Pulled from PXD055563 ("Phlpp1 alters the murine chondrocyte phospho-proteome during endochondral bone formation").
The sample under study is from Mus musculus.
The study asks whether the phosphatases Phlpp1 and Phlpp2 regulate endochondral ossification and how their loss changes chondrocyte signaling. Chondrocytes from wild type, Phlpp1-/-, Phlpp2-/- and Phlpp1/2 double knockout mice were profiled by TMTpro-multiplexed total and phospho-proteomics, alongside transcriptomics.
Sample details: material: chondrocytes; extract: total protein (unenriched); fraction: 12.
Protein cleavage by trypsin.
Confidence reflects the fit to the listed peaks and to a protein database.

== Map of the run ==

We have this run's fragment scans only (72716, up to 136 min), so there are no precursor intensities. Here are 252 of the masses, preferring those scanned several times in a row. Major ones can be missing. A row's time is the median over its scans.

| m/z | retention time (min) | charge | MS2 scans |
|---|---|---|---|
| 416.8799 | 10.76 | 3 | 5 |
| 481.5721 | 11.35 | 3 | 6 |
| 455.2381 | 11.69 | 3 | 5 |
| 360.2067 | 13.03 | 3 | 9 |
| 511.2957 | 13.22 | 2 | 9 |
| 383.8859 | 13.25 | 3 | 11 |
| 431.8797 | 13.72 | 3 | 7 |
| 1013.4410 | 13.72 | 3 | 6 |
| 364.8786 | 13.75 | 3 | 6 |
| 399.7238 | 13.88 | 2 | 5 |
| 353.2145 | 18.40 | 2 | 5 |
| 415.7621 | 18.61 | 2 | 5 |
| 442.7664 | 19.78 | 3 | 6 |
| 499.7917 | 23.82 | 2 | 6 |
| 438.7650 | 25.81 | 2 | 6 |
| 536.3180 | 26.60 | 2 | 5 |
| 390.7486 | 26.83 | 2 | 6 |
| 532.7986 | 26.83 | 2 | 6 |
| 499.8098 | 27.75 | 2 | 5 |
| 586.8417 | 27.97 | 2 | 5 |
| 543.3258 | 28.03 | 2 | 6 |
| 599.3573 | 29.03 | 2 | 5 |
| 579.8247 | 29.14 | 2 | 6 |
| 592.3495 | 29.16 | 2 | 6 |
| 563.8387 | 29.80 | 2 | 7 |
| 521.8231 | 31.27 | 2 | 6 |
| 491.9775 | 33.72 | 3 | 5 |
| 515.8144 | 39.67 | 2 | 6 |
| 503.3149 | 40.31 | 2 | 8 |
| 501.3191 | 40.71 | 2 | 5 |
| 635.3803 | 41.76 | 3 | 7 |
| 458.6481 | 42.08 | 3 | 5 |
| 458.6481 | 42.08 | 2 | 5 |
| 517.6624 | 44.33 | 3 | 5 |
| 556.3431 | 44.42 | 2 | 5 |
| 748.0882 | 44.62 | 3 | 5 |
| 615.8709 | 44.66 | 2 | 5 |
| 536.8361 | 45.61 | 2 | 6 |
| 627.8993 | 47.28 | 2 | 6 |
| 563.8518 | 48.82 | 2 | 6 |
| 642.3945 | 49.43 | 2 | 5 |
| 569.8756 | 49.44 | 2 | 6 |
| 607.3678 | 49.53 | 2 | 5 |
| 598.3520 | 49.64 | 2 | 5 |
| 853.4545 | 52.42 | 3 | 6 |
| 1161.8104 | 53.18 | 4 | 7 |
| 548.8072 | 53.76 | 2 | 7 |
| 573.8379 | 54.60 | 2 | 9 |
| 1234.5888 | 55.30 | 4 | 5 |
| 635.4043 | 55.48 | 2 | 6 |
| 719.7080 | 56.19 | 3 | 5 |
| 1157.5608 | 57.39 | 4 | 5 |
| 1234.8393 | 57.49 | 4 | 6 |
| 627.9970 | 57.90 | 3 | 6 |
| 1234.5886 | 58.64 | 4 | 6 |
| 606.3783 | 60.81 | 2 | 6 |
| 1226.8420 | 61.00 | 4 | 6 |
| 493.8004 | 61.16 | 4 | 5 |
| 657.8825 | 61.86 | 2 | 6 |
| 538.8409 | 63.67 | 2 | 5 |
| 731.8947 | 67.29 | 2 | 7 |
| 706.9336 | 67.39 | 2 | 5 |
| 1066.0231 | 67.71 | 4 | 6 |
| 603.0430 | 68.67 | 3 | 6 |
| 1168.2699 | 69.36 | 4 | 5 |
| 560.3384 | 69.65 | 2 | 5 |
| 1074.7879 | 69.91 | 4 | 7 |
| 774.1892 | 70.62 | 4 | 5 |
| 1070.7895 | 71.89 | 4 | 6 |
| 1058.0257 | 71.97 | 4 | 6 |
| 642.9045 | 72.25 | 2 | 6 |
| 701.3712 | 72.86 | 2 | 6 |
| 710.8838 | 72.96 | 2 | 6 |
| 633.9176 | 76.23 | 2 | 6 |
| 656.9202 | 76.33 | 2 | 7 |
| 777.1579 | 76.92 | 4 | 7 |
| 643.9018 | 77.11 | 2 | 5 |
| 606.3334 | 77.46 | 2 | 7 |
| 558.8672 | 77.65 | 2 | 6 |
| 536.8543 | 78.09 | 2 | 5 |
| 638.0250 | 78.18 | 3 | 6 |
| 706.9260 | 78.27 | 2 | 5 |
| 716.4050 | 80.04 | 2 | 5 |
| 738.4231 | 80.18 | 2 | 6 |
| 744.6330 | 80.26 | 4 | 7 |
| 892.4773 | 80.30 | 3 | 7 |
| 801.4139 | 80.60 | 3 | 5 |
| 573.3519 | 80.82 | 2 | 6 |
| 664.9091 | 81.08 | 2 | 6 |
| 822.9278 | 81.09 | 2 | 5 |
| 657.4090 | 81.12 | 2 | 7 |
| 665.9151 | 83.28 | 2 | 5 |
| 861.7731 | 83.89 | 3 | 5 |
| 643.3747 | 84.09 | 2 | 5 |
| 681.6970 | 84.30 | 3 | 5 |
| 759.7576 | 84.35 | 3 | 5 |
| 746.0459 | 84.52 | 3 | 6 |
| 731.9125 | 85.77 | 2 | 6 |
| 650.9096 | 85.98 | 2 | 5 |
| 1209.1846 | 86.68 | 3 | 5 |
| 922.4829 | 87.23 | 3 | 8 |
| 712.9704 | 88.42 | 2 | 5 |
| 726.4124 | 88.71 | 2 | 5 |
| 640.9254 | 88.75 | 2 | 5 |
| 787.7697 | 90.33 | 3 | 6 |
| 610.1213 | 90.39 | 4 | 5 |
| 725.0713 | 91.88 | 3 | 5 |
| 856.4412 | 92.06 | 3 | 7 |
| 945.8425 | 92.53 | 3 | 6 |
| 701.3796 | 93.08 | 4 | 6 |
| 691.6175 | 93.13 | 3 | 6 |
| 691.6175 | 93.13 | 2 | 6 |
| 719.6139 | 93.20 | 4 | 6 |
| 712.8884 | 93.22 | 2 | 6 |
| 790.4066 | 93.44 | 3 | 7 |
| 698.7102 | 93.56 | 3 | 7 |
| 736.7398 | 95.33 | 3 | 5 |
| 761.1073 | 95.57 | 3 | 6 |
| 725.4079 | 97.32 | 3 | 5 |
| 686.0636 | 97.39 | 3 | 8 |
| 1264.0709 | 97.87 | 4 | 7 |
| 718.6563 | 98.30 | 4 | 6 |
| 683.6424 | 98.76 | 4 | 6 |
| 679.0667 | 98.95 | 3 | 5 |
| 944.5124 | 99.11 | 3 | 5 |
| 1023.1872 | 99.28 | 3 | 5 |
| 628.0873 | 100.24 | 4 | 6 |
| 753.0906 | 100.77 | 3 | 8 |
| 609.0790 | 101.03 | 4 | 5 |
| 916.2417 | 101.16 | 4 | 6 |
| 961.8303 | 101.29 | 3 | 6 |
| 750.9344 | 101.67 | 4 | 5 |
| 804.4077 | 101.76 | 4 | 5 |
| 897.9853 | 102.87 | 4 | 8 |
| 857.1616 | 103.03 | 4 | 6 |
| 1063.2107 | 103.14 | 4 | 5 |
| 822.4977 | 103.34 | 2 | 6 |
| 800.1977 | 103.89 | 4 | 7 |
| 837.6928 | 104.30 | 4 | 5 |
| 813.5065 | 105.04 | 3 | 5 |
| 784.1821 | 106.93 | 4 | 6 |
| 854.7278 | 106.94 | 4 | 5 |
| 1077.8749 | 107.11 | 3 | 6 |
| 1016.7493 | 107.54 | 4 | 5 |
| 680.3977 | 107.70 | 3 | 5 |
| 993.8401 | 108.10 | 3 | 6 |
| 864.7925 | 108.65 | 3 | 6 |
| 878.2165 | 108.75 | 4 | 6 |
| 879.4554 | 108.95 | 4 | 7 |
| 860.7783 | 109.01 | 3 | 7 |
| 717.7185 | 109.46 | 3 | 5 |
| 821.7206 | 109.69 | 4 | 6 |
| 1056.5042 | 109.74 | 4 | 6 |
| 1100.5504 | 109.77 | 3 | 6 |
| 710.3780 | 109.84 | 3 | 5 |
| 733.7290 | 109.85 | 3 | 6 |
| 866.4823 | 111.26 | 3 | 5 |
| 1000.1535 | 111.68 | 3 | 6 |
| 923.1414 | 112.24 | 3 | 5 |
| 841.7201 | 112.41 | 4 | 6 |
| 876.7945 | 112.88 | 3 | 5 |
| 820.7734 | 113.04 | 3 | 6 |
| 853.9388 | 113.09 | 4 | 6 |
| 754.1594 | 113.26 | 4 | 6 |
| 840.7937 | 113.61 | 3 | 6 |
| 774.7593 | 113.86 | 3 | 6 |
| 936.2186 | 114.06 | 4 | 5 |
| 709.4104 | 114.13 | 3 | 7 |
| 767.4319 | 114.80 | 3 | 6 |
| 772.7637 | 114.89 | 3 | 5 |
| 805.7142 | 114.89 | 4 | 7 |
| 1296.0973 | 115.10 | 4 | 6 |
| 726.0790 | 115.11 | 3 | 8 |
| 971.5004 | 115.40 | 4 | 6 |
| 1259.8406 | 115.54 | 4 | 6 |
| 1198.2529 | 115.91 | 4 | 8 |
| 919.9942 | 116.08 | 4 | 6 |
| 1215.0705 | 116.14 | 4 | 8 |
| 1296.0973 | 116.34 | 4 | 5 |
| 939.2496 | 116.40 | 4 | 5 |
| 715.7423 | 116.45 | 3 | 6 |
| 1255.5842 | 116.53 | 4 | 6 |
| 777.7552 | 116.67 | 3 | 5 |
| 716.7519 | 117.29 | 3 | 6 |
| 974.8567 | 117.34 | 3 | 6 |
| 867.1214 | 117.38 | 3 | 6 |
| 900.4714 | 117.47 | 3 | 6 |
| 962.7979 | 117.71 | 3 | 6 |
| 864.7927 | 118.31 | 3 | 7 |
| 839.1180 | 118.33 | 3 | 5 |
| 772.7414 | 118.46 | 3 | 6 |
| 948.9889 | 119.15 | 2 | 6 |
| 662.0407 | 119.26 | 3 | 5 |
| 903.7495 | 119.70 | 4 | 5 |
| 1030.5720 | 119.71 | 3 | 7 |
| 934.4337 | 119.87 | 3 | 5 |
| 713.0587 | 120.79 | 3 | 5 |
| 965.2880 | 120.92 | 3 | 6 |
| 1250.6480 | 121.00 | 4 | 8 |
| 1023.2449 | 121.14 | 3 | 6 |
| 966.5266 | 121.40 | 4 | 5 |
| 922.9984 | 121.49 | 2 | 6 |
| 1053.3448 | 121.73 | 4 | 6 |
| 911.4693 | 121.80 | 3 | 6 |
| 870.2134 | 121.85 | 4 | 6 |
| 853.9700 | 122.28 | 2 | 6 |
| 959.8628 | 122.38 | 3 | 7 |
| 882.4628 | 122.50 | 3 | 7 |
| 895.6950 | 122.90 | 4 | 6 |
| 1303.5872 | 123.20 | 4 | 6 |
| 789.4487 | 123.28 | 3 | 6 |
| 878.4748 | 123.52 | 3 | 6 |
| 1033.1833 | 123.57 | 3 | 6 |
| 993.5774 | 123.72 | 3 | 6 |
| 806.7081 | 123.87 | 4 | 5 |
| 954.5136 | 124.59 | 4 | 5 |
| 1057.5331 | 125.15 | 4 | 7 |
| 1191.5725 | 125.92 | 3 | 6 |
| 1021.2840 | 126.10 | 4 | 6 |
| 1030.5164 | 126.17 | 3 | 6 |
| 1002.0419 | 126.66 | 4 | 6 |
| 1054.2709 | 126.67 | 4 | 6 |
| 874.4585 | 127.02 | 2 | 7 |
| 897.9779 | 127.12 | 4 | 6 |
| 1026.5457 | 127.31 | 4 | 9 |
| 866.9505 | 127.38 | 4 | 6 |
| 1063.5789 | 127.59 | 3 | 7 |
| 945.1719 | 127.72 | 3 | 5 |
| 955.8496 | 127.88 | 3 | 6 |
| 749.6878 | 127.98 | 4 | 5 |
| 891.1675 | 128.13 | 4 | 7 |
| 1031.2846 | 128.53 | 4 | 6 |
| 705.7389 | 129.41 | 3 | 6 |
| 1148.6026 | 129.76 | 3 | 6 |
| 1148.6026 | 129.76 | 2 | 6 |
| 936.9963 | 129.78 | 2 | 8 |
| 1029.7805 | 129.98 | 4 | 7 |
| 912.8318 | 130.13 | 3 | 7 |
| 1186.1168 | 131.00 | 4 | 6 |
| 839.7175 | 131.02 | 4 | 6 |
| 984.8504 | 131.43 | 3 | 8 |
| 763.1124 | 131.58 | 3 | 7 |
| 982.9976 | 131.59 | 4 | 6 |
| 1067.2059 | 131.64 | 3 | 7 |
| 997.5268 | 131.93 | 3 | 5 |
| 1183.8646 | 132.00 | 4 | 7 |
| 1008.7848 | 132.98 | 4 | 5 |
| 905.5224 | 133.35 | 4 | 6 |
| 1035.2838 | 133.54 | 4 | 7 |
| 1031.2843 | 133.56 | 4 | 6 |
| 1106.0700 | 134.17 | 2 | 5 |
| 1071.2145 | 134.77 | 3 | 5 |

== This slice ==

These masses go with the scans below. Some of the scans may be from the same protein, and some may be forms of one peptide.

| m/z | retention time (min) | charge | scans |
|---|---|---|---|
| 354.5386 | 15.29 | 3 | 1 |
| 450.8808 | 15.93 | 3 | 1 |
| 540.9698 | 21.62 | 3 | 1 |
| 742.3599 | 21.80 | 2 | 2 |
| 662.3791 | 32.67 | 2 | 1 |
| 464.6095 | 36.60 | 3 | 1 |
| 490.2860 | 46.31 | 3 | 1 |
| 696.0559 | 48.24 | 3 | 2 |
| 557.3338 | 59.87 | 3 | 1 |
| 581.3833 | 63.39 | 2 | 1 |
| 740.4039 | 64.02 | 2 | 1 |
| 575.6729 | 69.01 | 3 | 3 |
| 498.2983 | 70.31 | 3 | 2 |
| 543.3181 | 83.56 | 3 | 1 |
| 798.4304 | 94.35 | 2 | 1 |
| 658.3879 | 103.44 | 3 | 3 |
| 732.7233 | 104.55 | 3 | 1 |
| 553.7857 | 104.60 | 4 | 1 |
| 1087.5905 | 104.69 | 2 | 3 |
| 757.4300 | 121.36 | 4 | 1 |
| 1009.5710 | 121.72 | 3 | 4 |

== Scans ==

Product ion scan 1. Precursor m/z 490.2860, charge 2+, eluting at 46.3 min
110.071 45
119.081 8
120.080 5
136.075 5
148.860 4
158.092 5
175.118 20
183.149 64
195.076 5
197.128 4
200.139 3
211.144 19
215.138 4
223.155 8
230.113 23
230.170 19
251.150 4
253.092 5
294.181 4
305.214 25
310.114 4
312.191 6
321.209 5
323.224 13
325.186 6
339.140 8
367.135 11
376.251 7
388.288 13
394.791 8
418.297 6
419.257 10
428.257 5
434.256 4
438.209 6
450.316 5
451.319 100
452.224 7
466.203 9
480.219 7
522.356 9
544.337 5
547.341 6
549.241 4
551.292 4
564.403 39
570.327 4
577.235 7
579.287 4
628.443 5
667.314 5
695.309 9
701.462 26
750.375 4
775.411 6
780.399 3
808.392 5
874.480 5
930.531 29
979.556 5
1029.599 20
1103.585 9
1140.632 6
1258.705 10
Peptide matches: no peptide assigned

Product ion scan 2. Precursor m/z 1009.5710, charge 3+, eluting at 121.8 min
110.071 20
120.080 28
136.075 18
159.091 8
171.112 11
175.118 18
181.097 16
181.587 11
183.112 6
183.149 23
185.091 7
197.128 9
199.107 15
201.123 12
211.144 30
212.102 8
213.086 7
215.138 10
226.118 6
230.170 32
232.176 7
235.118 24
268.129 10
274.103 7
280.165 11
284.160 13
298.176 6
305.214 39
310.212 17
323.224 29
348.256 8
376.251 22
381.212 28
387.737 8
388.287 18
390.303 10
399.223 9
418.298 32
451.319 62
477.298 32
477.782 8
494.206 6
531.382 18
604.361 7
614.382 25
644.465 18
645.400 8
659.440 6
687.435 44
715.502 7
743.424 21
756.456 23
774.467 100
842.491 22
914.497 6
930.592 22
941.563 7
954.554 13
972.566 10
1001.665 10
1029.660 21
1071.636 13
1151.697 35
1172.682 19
Peptide matches:
1. [TMTpro]-ATPLSPTVTLSMSADVPLVVEYK[TMTpro]	firm
Identified fragments: imm(Y) = 136.075; internal-TP-CO = 171.112; internal-TP-H2O = 181.097; internal-LS-H2O = 183.112; internal-PL-CO = 183.149; internal-SP = 185.091; internal-VP = 197.128; internal-TP = 199.107; internal-LS = 201.123; internal-PL = 211.144; internal-TL = 215.138; internal-SAD = 274.103; internal-PLS-H2O = 280.165; internal-PLS = 298.176; cleaved tag = 305.214; internal-VPL = 310.212; a1 = 348.256; b1 = 376.251; internal-TPLS = 399.223; y1 = 451.319; b2 = 477.298; y2 = 614.382; a4 = 659.440; b4 = 687.435; y3 = 743.424; b5-H2O = 756.456; b5 = 774.467; y4 = 842.491; y5 = 941.563; b7-H2O = 954.554; b7 = 972.566; b8 = 1071.636; y7 = 1151.697; b9 = 1172.682

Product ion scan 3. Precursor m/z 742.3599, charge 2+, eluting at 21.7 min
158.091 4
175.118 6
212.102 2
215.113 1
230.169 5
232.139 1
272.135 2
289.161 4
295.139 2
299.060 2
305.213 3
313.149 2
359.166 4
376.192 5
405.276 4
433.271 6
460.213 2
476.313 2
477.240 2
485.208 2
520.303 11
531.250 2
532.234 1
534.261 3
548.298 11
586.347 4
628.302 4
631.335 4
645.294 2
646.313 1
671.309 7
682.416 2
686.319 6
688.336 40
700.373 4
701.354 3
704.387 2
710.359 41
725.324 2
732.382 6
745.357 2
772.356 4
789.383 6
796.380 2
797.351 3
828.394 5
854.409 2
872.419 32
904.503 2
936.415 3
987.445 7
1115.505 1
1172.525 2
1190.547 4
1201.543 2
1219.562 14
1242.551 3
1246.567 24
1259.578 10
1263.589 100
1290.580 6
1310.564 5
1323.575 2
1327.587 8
Peptide matches:
1. [TMTpro]-QDM[Oxidation]TPGGTSGGR	firm
Identified fragments: y1-NH3 = 158.091; y1 = 175.118; internal-PGG = 212.102; y2-NH3 = 215.113; y2 = 232.139; y3-NH3 = 272.135; y3 = 289.161; cleaved tag = 305.213; internal-TPGG = 313.149; y4-NH3 = 359.166; y4 = 376.192; a1 = 405.276; b1 = 433.271; y5-NH3 = 460.213; y5 = 477.240; a2 = 520.303; y6 = 534.261; b2 = 548.298; b3-CH4SO = 631.335; y8-NH3 = 671.309; y8 = 688.336; precursor-CH4SO++ = 710.359; b4-CH4SO = 732.382; y9-NH3 = 772.356; y9 = 789.383; b4 = 796.380; y10-CH4SO = 872.419; y10 = 936.415; y11-CH4SO = 987.445

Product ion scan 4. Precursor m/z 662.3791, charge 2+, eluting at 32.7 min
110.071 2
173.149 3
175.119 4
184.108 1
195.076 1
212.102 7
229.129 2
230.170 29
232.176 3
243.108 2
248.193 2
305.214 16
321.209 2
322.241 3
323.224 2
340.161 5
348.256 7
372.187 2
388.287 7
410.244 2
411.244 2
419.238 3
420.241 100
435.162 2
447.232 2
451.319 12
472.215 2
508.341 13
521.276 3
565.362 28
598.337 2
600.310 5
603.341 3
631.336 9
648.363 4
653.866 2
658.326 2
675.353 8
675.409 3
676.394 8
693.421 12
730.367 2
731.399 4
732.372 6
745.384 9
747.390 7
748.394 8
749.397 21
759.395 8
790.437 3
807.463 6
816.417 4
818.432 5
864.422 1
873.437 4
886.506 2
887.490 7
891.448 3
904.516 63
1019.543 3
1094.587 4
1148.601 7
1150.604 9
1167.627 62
Peptide matches:
1. [TMTpro]-DPNQGGK[TMTpro]	firm
Identified fragments: internal-PN-CO = 184.108; internal-PN = 212.102; internal-NQ = 243.108; cleaved tag = 305.214; internal-PNQ = 340.161; b1 = 420.241; y1 = 451.319; y2 = 508.341; y3 = 565.362; a3 = 603.341; b3 = 631.336; precursor-NH3++ = 653.866; y4-H2O = 675.409; y4-NH3 = 676.394; y4 = 693.421; a4 = 731.399; b4 = 759.395; y5-NH3 = 790.437; y5 = 807.463; b5 = 816.417; b6 = 873.437; y6-NH3 = 887.490; y6 = 904.516

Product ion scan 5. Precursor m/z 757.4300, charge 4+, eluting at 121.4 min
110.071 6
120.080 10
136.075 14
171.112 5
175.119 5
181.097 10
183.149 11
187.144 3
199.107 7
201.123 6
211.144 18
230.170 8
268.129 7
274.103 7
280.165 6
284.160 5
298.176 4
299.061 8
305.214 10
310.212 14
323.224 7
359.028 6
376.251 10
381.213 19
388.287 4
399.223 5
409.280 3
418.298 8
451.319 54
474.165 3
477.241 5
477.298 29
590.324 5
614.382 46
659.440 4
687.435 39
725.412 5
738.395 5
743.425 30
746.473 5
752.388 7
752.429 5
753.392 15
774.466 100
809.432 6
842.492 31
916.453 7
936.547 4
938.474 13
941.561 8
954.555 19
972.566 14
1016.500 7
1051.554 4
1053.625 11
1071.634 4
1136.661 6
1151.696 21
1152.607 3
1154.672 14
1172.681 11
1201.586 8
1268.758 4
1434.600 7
The same neutral mass as scan 2, at another charge and at about the same time. Recurring here: that scan's b8, b9, y1, y2, y3, y4, y5 and y7.
Peptide matches:
1. [TMTpro]-ATPLSPTVTLSMSADVPLVVEYK[TMTpro]	firm
Identified fragments: imm(Y) = 136.075; internal-TP-CO = 171.112; internal-TP-H2O = 181.097; internal-PL-CO = 183.149; internal-TP = 199.107; internal-LS = 201.123; internal-PL = 211.144; internal-SAD = 274.103; internal-PLS-H2O = 280.165; internal-PLS = 298.176; cleaved tag = 305.214; internal-VPL = 310.212; b1 = 376.251; internal-TPLS = 399.223; internal-VPLV = 409.280; y1 = 451.319; b2 = 477.298; y2 = 614.382; a4 = 659.440; b4 = 687.435; y3-H2O = 725.412; y3 = 743.425; a5 = 746.473; b5 = 774.466; y4 = 842.492; y5 = 941.561; b7-H2O = 954.555; b7 = 972.566; b8-H2O = 1053.625; b8 = 1071.634; y7 = 1151.696; b9-H2O = 1154.672; b9 = 1172.681
Probably co-isolated: [TMTpro]-FAGGDYTTTIEAFISASGR/3 at m/z 756.72, with y1 = 175.119; y5 = 477.241; y6 = 590.324; b5 = 752.388; b7 = 1016.500

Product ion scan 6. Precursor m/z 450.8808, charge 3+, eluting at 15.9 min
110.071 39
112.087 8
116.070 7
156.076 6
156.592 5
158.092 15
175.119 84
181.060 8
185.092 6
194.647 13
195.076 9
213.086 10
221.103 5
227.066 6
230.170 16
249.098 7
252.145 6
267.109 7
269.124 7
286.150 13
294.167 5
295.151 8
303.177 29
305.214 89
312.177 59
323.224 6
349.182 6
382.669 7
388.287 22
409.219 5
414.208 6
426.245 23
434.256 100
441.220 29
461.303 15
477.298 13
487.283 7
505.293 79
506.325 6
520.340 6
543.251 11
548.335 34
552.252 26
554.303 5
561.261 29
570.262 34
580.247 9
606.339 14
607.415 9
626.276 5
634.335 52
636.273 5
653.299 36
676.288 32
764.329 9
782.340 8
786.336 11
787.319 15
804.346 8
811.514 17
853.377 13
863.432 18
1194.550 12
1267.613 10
Peptide matches:
1. [TMTpro]-EAEM[Oxidation]EEHR	firm
Identified fragments: imm(H) = 110.071; imm(R-NH3) = 112.087; y2++ = 156.592; y1-NH3 = 158.092; y1 = 175.119; internal-EH-H2O = 249.098; internal-EH = 267.109; y2-H2O = 294.167; y2-NH3 = 295.151; cleaved tag = 305.214; y2 = 312.177; b1 = 434.256; y3 = 441.220; a2 = 477.298; b2-H2O = 487.283; b2 = 505.293; y4-H2O = 552.252; y4 = 570.262; a3 = 606.339; b3 = 634.335; y5-CH4SO = 653.299; y6-CH4SO = 782.340; y7-CH4SO = 853.377

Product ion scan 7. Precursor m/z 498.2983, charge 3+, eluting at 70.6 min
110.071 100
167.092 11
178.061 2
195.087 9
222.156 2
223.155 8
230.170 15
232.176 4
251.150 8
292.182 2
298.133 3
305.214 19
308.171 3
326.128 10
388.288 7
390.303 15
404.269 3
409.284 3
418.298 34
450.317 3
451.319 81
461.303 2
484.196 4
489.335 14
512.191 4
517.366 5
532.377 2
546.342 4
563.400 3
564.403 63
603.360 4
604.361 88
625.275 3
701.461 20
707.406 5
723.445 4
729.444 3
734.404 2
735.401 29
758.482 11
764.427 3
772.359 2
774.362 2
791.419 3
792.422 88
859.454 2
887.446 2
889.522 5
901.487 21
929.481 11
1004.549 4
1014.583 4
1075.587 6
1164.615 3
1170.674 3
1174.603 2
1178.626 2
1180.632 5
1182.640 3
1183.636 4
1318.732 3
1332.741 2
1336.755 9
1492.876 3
Peptide matches:
1. [TMTpro]-IADMGHLK[TMTpro]	firm
Identified fragments: imm(H) = 110.071; internal-GH-CO = 167.092; internal-GH = 195.087; internal-HL-CO = 223.155; internal-HL = 251.150; cleaved tag = 305.214; internal-GHL = 308.171; internal-MGH = 326.128; a1 = 390.303; b1 = 418.298; y1 = 451.319; b2 = 489.335; y2 = 564.403; b3 = 604.361; y3 = 701.461; a4 = 707.406; b4 = 735.401; y4 = 758.482; a5 = 764.427; b5 = 792.422; y5 = 889.522; a6 = 901.487; b6 = 929.481; y6 = 1004.549; y7 = 1075.587; precursor = 1492.876

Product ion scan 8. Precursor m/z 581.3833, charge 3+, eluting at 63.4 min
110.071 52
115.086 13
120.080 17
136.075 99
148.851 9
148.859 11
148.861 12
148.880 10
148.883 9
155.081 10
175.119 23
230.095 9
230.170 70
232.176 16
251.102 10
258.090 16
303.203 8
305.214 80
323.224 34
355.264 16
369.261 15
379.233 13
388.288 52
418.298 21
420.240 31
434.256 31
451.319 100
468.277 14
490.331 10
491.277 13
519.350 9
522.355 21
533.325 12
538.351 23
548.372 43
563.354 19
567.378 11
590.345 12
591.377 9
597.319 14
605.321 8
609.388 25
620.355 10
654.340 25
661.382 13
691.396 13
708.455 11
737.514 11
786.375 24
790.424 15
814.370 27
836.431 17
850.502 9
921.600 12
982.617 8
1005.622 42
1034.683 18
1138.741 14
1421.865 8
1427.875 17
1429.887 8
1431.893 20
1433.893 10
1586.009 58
Peptide matches:
1. [TMTpro]-K[TMTpro]PSLVASK[TMTpro]	firm
Identified fragments: cleaved tag = 305.214; b1++ = 369.261; y1 = 451.319; y2 = 538.351; b5++ = 567.378; y3-H2O = 591.377; y3 = 609.388; y4 = 708.455; b1 = 737.514; b3 = 921.600; y7 = 1005.622; b4 = 1034.683

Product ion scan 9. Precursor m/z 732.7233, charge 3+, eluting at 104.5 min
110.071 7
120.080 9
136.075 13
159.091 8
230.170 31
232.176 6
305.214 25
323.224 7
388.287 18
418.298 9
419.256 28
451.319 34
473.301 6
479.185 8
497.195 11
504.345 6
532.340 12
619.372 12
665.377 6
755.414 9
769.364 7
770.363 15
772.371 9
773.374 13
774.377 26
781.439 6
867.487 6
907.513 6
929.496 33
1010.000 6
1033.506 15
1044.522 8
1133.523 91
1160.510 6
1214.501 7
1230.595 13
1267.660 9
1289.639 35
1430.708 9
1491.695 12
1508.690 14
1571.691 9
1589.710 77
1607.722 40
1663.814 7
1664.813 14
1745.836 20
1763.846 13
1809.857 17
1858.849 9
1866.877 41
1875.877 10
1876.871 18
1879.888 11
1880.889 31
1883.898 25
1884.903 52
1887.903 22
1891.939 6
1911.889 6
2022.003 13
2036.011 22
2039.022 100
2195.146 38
Peptide matches:
1. [TMTpro]-NISFTVWDVGGQDK[TMTpro] with a sodium ion in place of a proton (+21.982 Da) (unlocalised)	good
Identified fragments: imm(F) = 120.080; imm(W) = 159.091; cleaved tag = 305.214; b1 = 419.256; y1 = 451.319; a2 = 504.345; b2 = 532.340; b3 = 619.372; b5 = 867.487; y6 = 907.513; y7 = 1044.522; y8 = 1230.595; b8 = 1289.639; y10 = 1430.708; y12 = 1664.813; b13 = 1745.836

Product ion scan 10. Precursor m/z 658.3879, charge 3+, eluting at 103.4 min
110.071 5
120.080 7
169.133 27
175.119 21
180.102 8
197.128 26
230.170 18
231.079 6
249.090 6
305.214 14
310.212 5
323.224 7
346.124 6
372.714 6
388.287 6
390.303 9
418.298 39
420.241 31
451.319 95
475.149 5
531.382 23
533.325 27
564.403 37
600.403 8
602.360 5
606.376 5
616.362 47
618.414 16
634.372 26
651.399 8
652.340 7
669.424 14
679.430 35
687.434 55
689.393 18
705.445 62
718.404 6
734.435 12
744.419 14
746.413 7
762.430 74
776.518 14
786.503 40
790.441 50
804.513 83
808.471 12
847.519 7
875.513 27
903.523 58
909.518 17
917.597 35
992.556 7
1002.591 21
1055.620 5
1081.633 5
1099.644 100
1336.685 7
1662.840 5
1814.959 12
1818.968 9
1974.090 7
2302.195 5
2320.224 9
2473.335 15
Peptide matches:
1. [TMTpro]-IISSVIM[Oxidation]TEDIK[TMTpro]	firm
Identified fragments: internal-M[Oxidation]T-H2O = 231.079; internal-M[Oxidation]T = 249.090; cleaved tag = 305.214; internal-TED = 346.124; a1 = 390.303; b1 = 418.298; y1 = 451.319; b2 = 531.382; y2 = 564.403; b3-H2O = 600.403; b3 = 618.414; y3 = 679.430; b4-H2O = 687.434; b4 = 705.445; a5 = 776.518; b5-H2O = 786.503; b5 = 804.513; y4 = 808.471; y5 = 909.518; b6 = 917.597; y6-CH4SO = 992.556

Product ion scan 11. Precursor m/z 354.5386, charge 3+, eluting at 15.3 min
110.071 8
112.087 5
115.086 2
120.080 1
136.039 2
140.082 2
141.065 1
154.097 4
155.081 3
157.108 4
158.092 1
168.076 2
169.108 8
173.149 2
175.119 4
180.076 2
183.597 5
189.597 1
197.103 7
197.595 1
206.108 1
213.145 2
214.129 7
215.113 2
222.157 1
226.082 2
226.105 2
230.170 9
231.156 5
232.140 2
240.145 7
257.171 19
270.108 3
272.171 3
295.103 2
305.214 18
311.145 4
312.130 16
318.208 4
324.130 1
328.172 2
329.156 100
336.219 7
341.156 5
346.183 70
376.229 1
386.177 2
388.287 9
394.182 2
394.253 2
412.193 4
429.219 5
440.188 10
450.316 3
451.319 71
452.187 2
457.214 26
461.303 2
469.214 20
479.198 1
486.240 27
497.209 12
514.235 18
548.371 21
Peptide matches:
1. RGDQGPK[TMTpro]	firm
Identified fragments: imm(R-NH3) = 112.087; internal-GP = 155.081; b2-NH3 = 197.103; b2 = 214.129; cleaved tag = 305.214; b3-H2O = 311.145; b3-NH3 = 312.130; b3 = 329.156; a4 = 429.219; b4-NH3 = 440.188; y1 = 451.319; b4 = 457.214; a5 = 486.240; b5-NH3 = 497.209; b5 = 514.235; y2 = 548.371

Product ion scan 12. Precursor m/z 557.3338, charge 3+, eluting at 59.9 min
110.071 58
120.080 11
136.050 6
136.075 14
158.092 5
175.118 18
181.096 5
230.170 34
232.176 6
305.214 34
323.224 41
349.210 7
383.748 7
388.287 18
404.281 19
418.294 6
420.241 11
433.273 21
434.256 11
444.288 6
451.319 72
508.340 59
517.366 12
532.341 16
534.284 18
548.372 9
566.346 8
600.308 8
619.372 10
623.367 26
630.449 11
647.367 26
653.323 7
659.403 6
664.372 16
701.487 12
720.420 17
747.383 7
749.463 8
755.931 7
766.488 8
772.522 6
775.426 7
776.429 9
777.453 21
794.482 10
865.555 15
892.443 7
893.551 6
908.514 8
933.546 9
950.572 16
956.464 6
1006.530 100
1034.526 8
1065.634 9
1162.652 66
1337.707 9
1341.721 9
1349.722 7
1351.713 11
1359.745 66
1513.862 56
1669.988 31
Peptide matches:
1. [TMTpro]-RYGLVGPN[Deamidated]GK[TMTpro]	firm
Identified fragments: imm(Y) = 136.075; cleaved tag = 305.214; y1 = 451.319; y2 = 508.340; y3 = 623.367; b3-NH3 = 664.372; y4 = 720.420; a4 = 766.488; b4 = 794.482; a5 = 865.555; b5 = 893.551; b6-NH3 = 933.546; b6 = 950.572; b8 = 1162.652; precursor = 1669.988

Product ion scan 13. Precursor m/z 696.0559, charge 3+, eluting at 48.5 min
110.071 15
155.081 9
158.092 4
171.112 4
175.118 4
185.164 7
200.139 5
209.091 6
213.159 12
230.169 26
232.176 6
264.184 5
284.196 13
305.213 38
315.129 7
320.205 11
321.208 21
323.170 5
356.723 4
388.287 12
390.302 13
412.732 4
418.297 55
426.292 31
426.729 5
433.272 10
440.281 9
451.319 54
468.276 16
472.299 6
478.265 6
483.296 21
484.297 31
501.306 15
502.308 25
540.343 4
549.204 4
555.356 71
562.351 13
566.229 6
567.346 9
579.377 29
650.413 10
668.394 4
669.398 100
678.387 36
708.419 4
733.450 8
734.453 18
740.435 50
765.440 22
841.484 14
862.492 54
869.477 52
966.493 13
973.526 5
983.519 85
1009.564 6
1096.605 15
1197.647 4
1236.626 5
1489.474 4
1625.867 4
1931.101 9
Peptide matches:
1. [TMTpro]-IHNAENIQPGEQK[TMTpro]	firm
Identified fragments: imm(H) = 110.071; internal-PG = 155.081; cleaved tag = 305.213; internal-NAE = 315.129; a1 = 390.302; b1 = 418.297; b5-NH3++ = 426.729; y1 = 451.319; b2 = 555.356; y2-NH3 = 562.351; y2 = 579.377; b3 = 669.398; y3 = 708.419; b4 = 740.435; y4 = 765.440; a5 = 841.484; y5 = 862.492; b5 = 869.477; b6-NH3 = 966.493; y6-NH3 = 973.526; b6 = 983.519; b7 = 1096.605

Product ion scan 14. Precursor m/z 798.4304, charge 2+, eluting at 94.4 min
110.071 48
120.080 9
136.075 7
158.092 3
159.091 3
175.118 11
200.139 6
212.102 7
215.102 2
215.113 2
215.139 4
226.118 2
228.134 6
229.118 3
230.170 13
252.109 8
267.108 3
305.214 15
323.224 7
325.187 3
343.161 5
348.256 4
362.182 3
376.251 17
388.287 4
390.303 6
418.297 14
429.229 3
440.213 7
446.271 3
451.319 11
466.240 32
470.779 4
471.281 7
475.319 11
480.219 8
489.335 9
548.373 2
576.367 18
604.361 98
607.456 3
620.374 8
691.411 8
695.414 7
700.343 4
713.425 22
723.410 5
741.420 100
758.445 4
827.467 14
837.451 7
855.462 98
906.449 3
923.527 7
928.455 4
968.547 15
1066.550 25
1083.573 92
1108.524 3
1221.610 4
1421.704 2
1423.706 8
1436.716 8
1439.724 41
Peptide matches:
1. [TMTpro]-ALMAPNLDSFGR	good
Identified fragments: imm(F) = 120.080; y1-NH3 = 158.092; y1 = 175.118; y2-NH3 = 215.113; cleaved tag = 305.214; a1 = 348.256; y3-NH3 = 362.182; b1 = 376.251; y4 = 466.240; b2 = 489.335; b3 = 620.374; b4 = 691.411

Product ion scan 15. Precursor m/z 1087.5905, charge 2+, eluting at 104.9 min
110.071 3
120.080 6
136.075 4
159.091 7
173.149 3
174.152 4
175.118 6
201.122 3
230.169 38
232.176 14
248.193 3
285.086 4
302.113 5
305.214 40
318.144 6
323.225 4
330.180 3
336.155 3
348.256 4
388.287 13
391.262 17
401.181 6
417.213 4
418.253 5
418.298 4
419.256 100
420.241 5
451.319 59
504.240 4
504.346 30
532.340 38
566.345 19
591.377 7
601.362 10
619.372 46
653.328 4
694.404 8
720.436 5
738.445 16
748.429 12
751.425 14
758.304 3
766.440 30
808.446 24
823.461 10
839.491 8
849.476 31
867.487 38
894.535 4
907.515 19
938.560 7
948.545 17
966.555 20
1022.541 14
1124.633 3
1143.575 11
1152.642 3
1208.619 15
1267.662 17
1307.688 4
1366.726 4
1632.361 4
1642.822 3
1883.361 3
Relative to scan 9, the neutral mass is about 21.98 Da lighter. The peaks in common include scan 9's b1, b2, b3, b5, y1 and y6. Moved by the same mass: scan 9's b8 to 1267.662, y7 to 1022.541, y8 to 1208.619, y12 to 1642.822.
Peptide matches:
1. [TMTpro]-NISFTVWDVGGQDK[TMTpro]	firm
Identified fragments: imm(F) = 120.080; imm(W) = 159.091; internal-IS = 201.122; internal-WD = 302.113; cleaved tag = 305.214; internal-SFT-H2O = 318.144; internal-SFT = 336.155; a1 = 391.262; internal-VWD = 401.181; b1 = 419.256; y1 = 451.319; a2 = 504.346; b2 = 532.340; y2 = 566.345; a3 = 591.377; b3-H2O = 601.362; b3 = 619.372; y3 = 694.404; a4 = 738.445; b4-H2O = 748.429; y4 = 751.425; b4 = 766.440; y5 = 808.446; a5 = 839.491; b5-H2O = 849.476; b5 = 867.487; y6 = 907.515; a6 = 938.560; b6-H2O = 948.545; b6 = 966.555; y7 = 1022.541; a7 = 1124.633; b7 = 1152.642; y8 = 1208.619; b8 = 1267.662; y9 = 1307.688; b9 = 1366.726; y12 = 1642.822

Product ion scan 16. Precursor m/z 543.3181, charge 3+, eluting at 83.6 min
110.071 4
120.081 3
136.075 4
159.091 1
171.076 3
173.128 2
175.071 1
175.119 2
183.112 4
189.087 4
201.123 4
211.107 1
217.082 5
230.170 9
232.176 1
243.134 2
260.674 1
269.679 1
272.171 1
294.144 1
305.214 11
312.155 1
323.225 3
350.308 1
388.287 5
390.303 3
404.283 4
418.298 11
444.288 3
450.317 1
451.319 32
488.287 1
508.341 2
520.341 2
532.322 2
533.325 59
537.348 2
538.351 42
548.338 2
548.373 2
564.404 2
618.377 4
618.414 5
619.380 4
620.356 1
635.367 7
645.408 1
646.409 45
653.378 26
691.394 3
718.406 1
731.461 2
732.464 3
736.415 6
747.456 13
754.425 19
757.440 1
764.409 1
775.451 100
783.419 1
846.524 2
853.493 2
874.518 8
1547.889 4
Peptide matches:
1. [TMTpro]-LDLEVTDSK[TMTpro]	firm
Identified fragments: internal-VT-CO = 173.128; internal-VT-H2O = 183.112; internal-TD-CO = 189.087; internal-VT = 201.123; internal-TD = 217.082; internal-LE = 243.134; y2-H2O++ = 260.674; y2++ = 269.679; cleaved tag = 305.214; a1 = 390.303; b1 = 418.298; y1 = 451.319; y2-H2O = 520.341; b2 = 533.325; y2 = 538.351; a3 = 618.414; y3-H2O = 635.367; b3 = 646.409; y3 = 653.378; y4-H2O = 736.415; a4 = 747.456; y4 = 754.425; b4-H2O = 757.440; b4 = 775.451; a5 = 846.524; y5 = 853.493; b5 = 874.518

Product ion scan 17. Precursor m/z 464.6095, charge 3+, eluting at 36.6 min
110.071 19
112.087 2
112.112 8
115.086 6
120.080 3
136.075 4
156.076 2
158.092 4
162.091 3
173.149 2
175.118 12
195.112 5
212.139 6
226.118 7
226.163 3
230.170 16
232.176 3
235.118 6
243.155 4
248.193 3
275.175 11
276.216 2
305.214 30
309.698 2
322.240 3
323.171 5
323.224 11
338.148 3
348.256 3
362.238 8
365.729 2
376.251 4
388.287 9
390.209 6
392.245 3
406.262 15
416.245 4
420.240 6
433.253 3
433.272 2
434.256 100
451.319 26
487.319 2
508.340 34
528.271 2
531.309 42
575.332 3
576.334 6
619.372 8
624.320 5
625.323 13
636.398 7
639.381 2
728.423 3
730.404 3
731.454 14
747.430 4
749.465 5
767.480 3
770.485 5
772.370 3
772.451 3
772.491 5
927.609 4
Peptide matches:
1. [TMTpro]-EPPQQGK[TMTpro]	good
Identified fragments: internal-PP = 195.112; internal-PQ = 226.118; y1++ = 226.163; cleaved tag = 305.214; internal-PPQ = 323.171; a1 = 406.262; b1 = 434.256; y1 = 451.319; y2 = 508.340; b2 = 531.309; y3-NH3 = 619.372; y3 = 636.398; y4-NH3 = 747.430

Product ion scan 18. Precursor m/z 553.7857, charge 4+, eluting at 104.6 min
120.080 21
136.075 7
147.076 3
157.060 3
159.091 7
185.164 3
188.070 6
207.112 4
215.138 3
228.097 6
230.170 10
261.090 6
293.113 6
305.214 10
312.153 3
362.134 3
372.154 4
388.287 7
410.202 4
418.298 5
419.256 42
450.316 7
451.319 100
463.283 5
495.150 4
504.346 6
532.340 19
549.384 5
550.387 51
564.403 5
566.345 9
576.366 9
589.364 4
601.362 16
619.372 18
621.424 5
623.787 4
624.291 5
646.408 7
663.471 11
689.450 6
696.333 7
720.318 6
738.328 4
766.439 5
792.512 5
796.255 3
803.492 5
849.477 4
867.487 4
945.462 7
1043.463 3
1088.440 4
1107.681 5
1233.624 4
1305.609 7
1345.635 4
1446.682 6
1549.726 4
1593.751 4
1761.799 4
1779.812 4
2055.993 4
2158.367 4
Compared with scan 15, the neutral mass is about 37.95 Da heavier. Shared peaks include that scan's b1, b2, b3, b4, b5, y1 and y2. Shifted by that mass: scan 15's b8 to 1305.609, y9 to 1345.635.
Peptide matches:
1. [TMTpro]-NISFTVWDVGGQDK[TMTpro] + a calcium ion in place of two protons (+37.947 Da) (site open)	good
Identified fragments: imm(F) = 120.080; imm(W) = 159.091; cleaved tag = 305.214; b1 = 419.256; y1 = 451.319; a2 = 504.346; b2 = 532.340; y2 = 566.345; b3-H2O = 601.362; b3 = 619.372; y8++ = 623.787; y8++ isotope = 624.291; b4 = 766.439; b5-H2O = 849.477; b5 = 867.487; y7-NH3 = 1043.463; b8 = 1305.609; y9 = 1345.635; y10 = 1446.682; y11 = 1593.751; b13 = 1761.799

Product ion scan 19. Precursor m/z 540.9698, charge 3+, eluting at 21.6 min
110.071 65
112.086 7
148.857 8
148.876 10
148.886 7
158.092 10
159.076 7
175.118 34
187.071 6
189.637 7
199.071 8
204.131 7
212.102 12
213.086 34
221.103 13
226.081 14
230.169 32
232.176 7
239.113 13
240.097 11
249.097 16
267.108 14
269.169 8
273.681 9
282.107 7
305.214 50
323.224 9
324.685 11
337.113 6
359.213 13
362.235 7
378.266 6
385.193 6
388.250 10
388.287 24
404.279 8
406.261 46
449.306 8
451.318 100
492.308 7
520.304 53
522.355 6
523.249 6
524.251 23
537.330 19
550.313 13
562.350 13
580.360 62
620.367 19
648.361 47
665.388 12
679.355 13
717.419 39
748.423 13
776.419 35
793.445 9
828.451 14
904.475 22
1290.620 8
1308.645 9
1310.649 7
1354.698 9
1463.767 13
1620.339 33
Peptide matches:
1. [TMTpro]-TNQQQHEK[TMTpro]	firm
Identified fragments: imm(H) = 110.071; internal-HE-CO = 239.113; internal-HE-H2O = 249.097; internal-HE = 267.108; cleaved tag = 305.214; y3++ = 359.213; a1 = 378.266; b1 = 406.261; y1 = 451.318; a2 = 492.308; b2 = 520.304; y2-H2O = 562.350; y2 = 580.360; a3 = 620.367; b3 = 648.361; y3 = 717.419; a4 = 748.423; b4 = 776.419; y4-NH3 = 828.451; b5 = 904.475

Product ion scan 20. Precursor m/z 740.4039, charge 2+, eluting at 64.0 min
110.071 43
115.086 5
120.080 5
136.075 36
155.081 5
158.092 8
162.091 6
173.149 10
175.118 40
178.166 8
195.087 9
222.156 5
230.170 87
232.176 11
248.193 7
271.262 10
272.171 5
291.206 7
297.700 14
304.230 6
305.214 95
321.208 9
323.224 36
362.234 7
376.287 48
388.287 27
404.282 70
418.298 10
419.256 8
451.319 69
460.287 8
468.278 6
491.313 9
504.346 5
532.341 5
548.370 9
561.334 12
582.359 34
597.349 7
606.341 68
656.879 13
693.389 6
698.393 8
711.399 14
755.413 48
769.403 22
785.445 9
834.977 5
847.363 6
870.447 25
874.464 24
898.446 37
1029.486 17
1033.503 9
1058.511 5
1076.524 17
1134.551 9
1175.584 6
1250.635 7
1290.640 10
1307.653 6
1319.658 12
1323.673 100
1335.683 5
Peptide matches:
1. [TMTpro]-VSDYEMK[TMTpro]	firm
Identified fragments: imm(Y) = 136.075; cleaved tag = 305.214; a1 = 376.287; b1 = 404.282; y1 = 451.319; b2 = 491.313; y2 = 582.359; b3 = 606.341; y3-H2O = 693.389; y3 = 711.399; b4 = 769.403; a5 = 870.447; y4 = 874.464; b5 = 898.446; b6 = 1029.486; y6-H2O = 1058.511; y6 = 1076.524

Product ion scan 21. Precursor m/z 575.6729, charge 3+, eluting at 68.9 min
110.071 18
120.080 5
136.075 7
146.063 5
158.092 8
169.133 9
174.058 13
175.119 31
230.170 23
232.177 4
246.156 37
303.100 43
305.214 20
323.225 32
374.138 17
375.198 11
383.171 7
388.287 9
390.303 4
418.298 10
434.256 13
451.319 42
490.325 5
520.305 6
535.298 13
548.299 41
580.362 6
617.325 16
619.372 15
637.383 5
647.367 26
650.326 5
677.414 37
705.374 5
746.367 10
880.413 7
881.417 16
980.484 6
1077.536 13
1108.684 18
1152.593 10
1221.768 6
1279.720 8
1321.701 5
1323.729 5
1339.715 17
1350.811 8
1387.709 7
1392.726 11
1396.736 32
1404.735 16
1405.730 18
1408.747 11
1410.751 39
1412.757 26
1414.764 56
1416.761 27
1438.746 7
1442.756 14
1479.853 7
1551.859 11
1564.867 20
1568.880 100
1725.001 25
Peptide matches:
1. [TMTpro]-LK[TMTpro]EELEEAR	firm
Identified fragments: y1-NH3 = 158.092; y1 = 175.119; y2 = 246.156; cleaved tag = 305.214; y3 = 375.198; a1 = 390.303; b1 = 418.298; b3++ = 490.325; y5 = 617.325; y6 = 746.367; b4 = 1108.684; b5 = 1221.768; b6 = 1350.811; b7 = 1479.853; precursor = 1725.001

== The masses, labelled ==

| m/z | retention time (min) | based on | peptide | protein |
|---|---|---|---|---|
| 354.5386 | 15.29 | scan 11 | RGDQGPK[TMTpro] | Eif4g1 |
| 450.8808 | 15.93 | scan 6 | [TMTpro]-EAEM[Oxidation]EEHR | Eif4g1 |
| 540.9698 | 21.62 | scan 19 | [TMTpro]-TNQQQHEK[TMTpro] | Paxbp1 |
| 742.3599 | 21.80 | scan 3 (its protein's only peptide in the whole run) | [TMTpro]-QDM[Oxidation]TPGGTSGGR | Lrp10 (rests on one peptide) |
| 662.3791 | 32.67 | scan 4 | [TMTpro]-DPNQGGK[TMTpro] | Eif4g1 (or a close relative) |
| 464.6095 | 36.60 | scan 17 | [TMTpro]-EPPQQGK[TMTpro] | Abcf1 |
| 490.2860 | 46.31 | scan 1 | not assigned | - |
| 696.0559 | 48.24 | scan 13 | [TMTpro]-IHNAENIQPGEQK[TMTpro] | Eif4g1 |
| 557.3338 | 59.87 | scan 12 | [TMTpro]-RYGLVGPN[Deamidated]GK[TMTpro] | Abcf1 |
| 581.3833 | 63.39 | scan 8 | [TMTpro]-K[TMTpro]PSLVASK[TMTpro] | Arpp19 |
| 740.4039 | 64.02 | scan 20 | [TMTpro]-VSDYEMK[TMTpro] | Pcna |
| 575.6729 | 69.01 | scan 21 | [TMTpro]-LK[TMTpro]EELEEAR | Eif4g1 |
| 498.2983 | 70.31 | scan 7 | [TMTpro]-IADMGHLK[TMTpro] | Pcna (or a close relative) |
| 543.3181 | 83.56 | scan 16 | [TMTpro]-LDLEVTDSK[TMTpro] | Uso1 |
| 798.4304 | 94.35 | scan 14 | [TMTpro]-ALMAPNLDSFGR | Paxbp1 |
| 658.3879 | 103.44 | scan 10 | [TMTpro]-IISSVIM[Oxidation]TEDIK[TMTpro] | Eif4g1 |
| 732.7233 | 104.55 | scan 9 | [TMTpro]-NISFTVWDVGGQDK[TMTpro], carrying a sodium ion in place of a proton (+21.982 Da) at an undetermined site | Arf2 (or a close relative) |
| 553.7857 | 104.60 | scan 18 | [TMTpro]-NISFTVWDVGGQDK[TMTpro] with a calcium ion in place of two protons (+37.947 Da); the site is not settled | Arf2 (or a close relative) |
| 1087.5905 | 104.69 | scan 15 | [TMTpro]-NISFTVWDVGGQDK[TMTpro] | Arf2 (or a close relative) |
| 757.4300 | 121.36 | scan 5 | [TMTpro]-ATPLSPTVTLSMSADVPLVVEYK[TMTpro] | Pcna |
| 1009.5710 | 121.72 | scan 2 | [TMTpro]-ATPLSPTVTLSMSADVPLVVEYK[TMTpro] | Pcna |

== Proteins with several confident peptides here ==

- Scans 2, 5, 7 and 20: 3 peptides of Proliferating cell nuclear antigen (Pcna, P17918). These scans cover residues 111-117 and 218-248 of its 261 residues. 1 of the peptides could also come from a close relative.
- Scans 4, 6, 10, 11, 13 and 21: 6 peptides of Eukaryotic translation initiation factor 4 gamma 1 (Eif4g1, Q6NZJ6). These scans cover residues 191-197, 585-597, 719-730, 884-892, 998-1004 and 1012-1019 of its 1600 residues. 1 of the peptides could also come from a close relative.
- Scans 12 and 17: 2 peptides of ATP-binding cassette sub-family F member 1 (Abcf1, Q6P542). These scans cover residues 208-214 and 323-332 of its 837 residues.
- Scans 14 and 19: 2 peptides of PAX3- and PAX7-binding protein 1 (Paxbp1, P58501). These scans cover residues 410-417 and 507-518 of its 919 residues.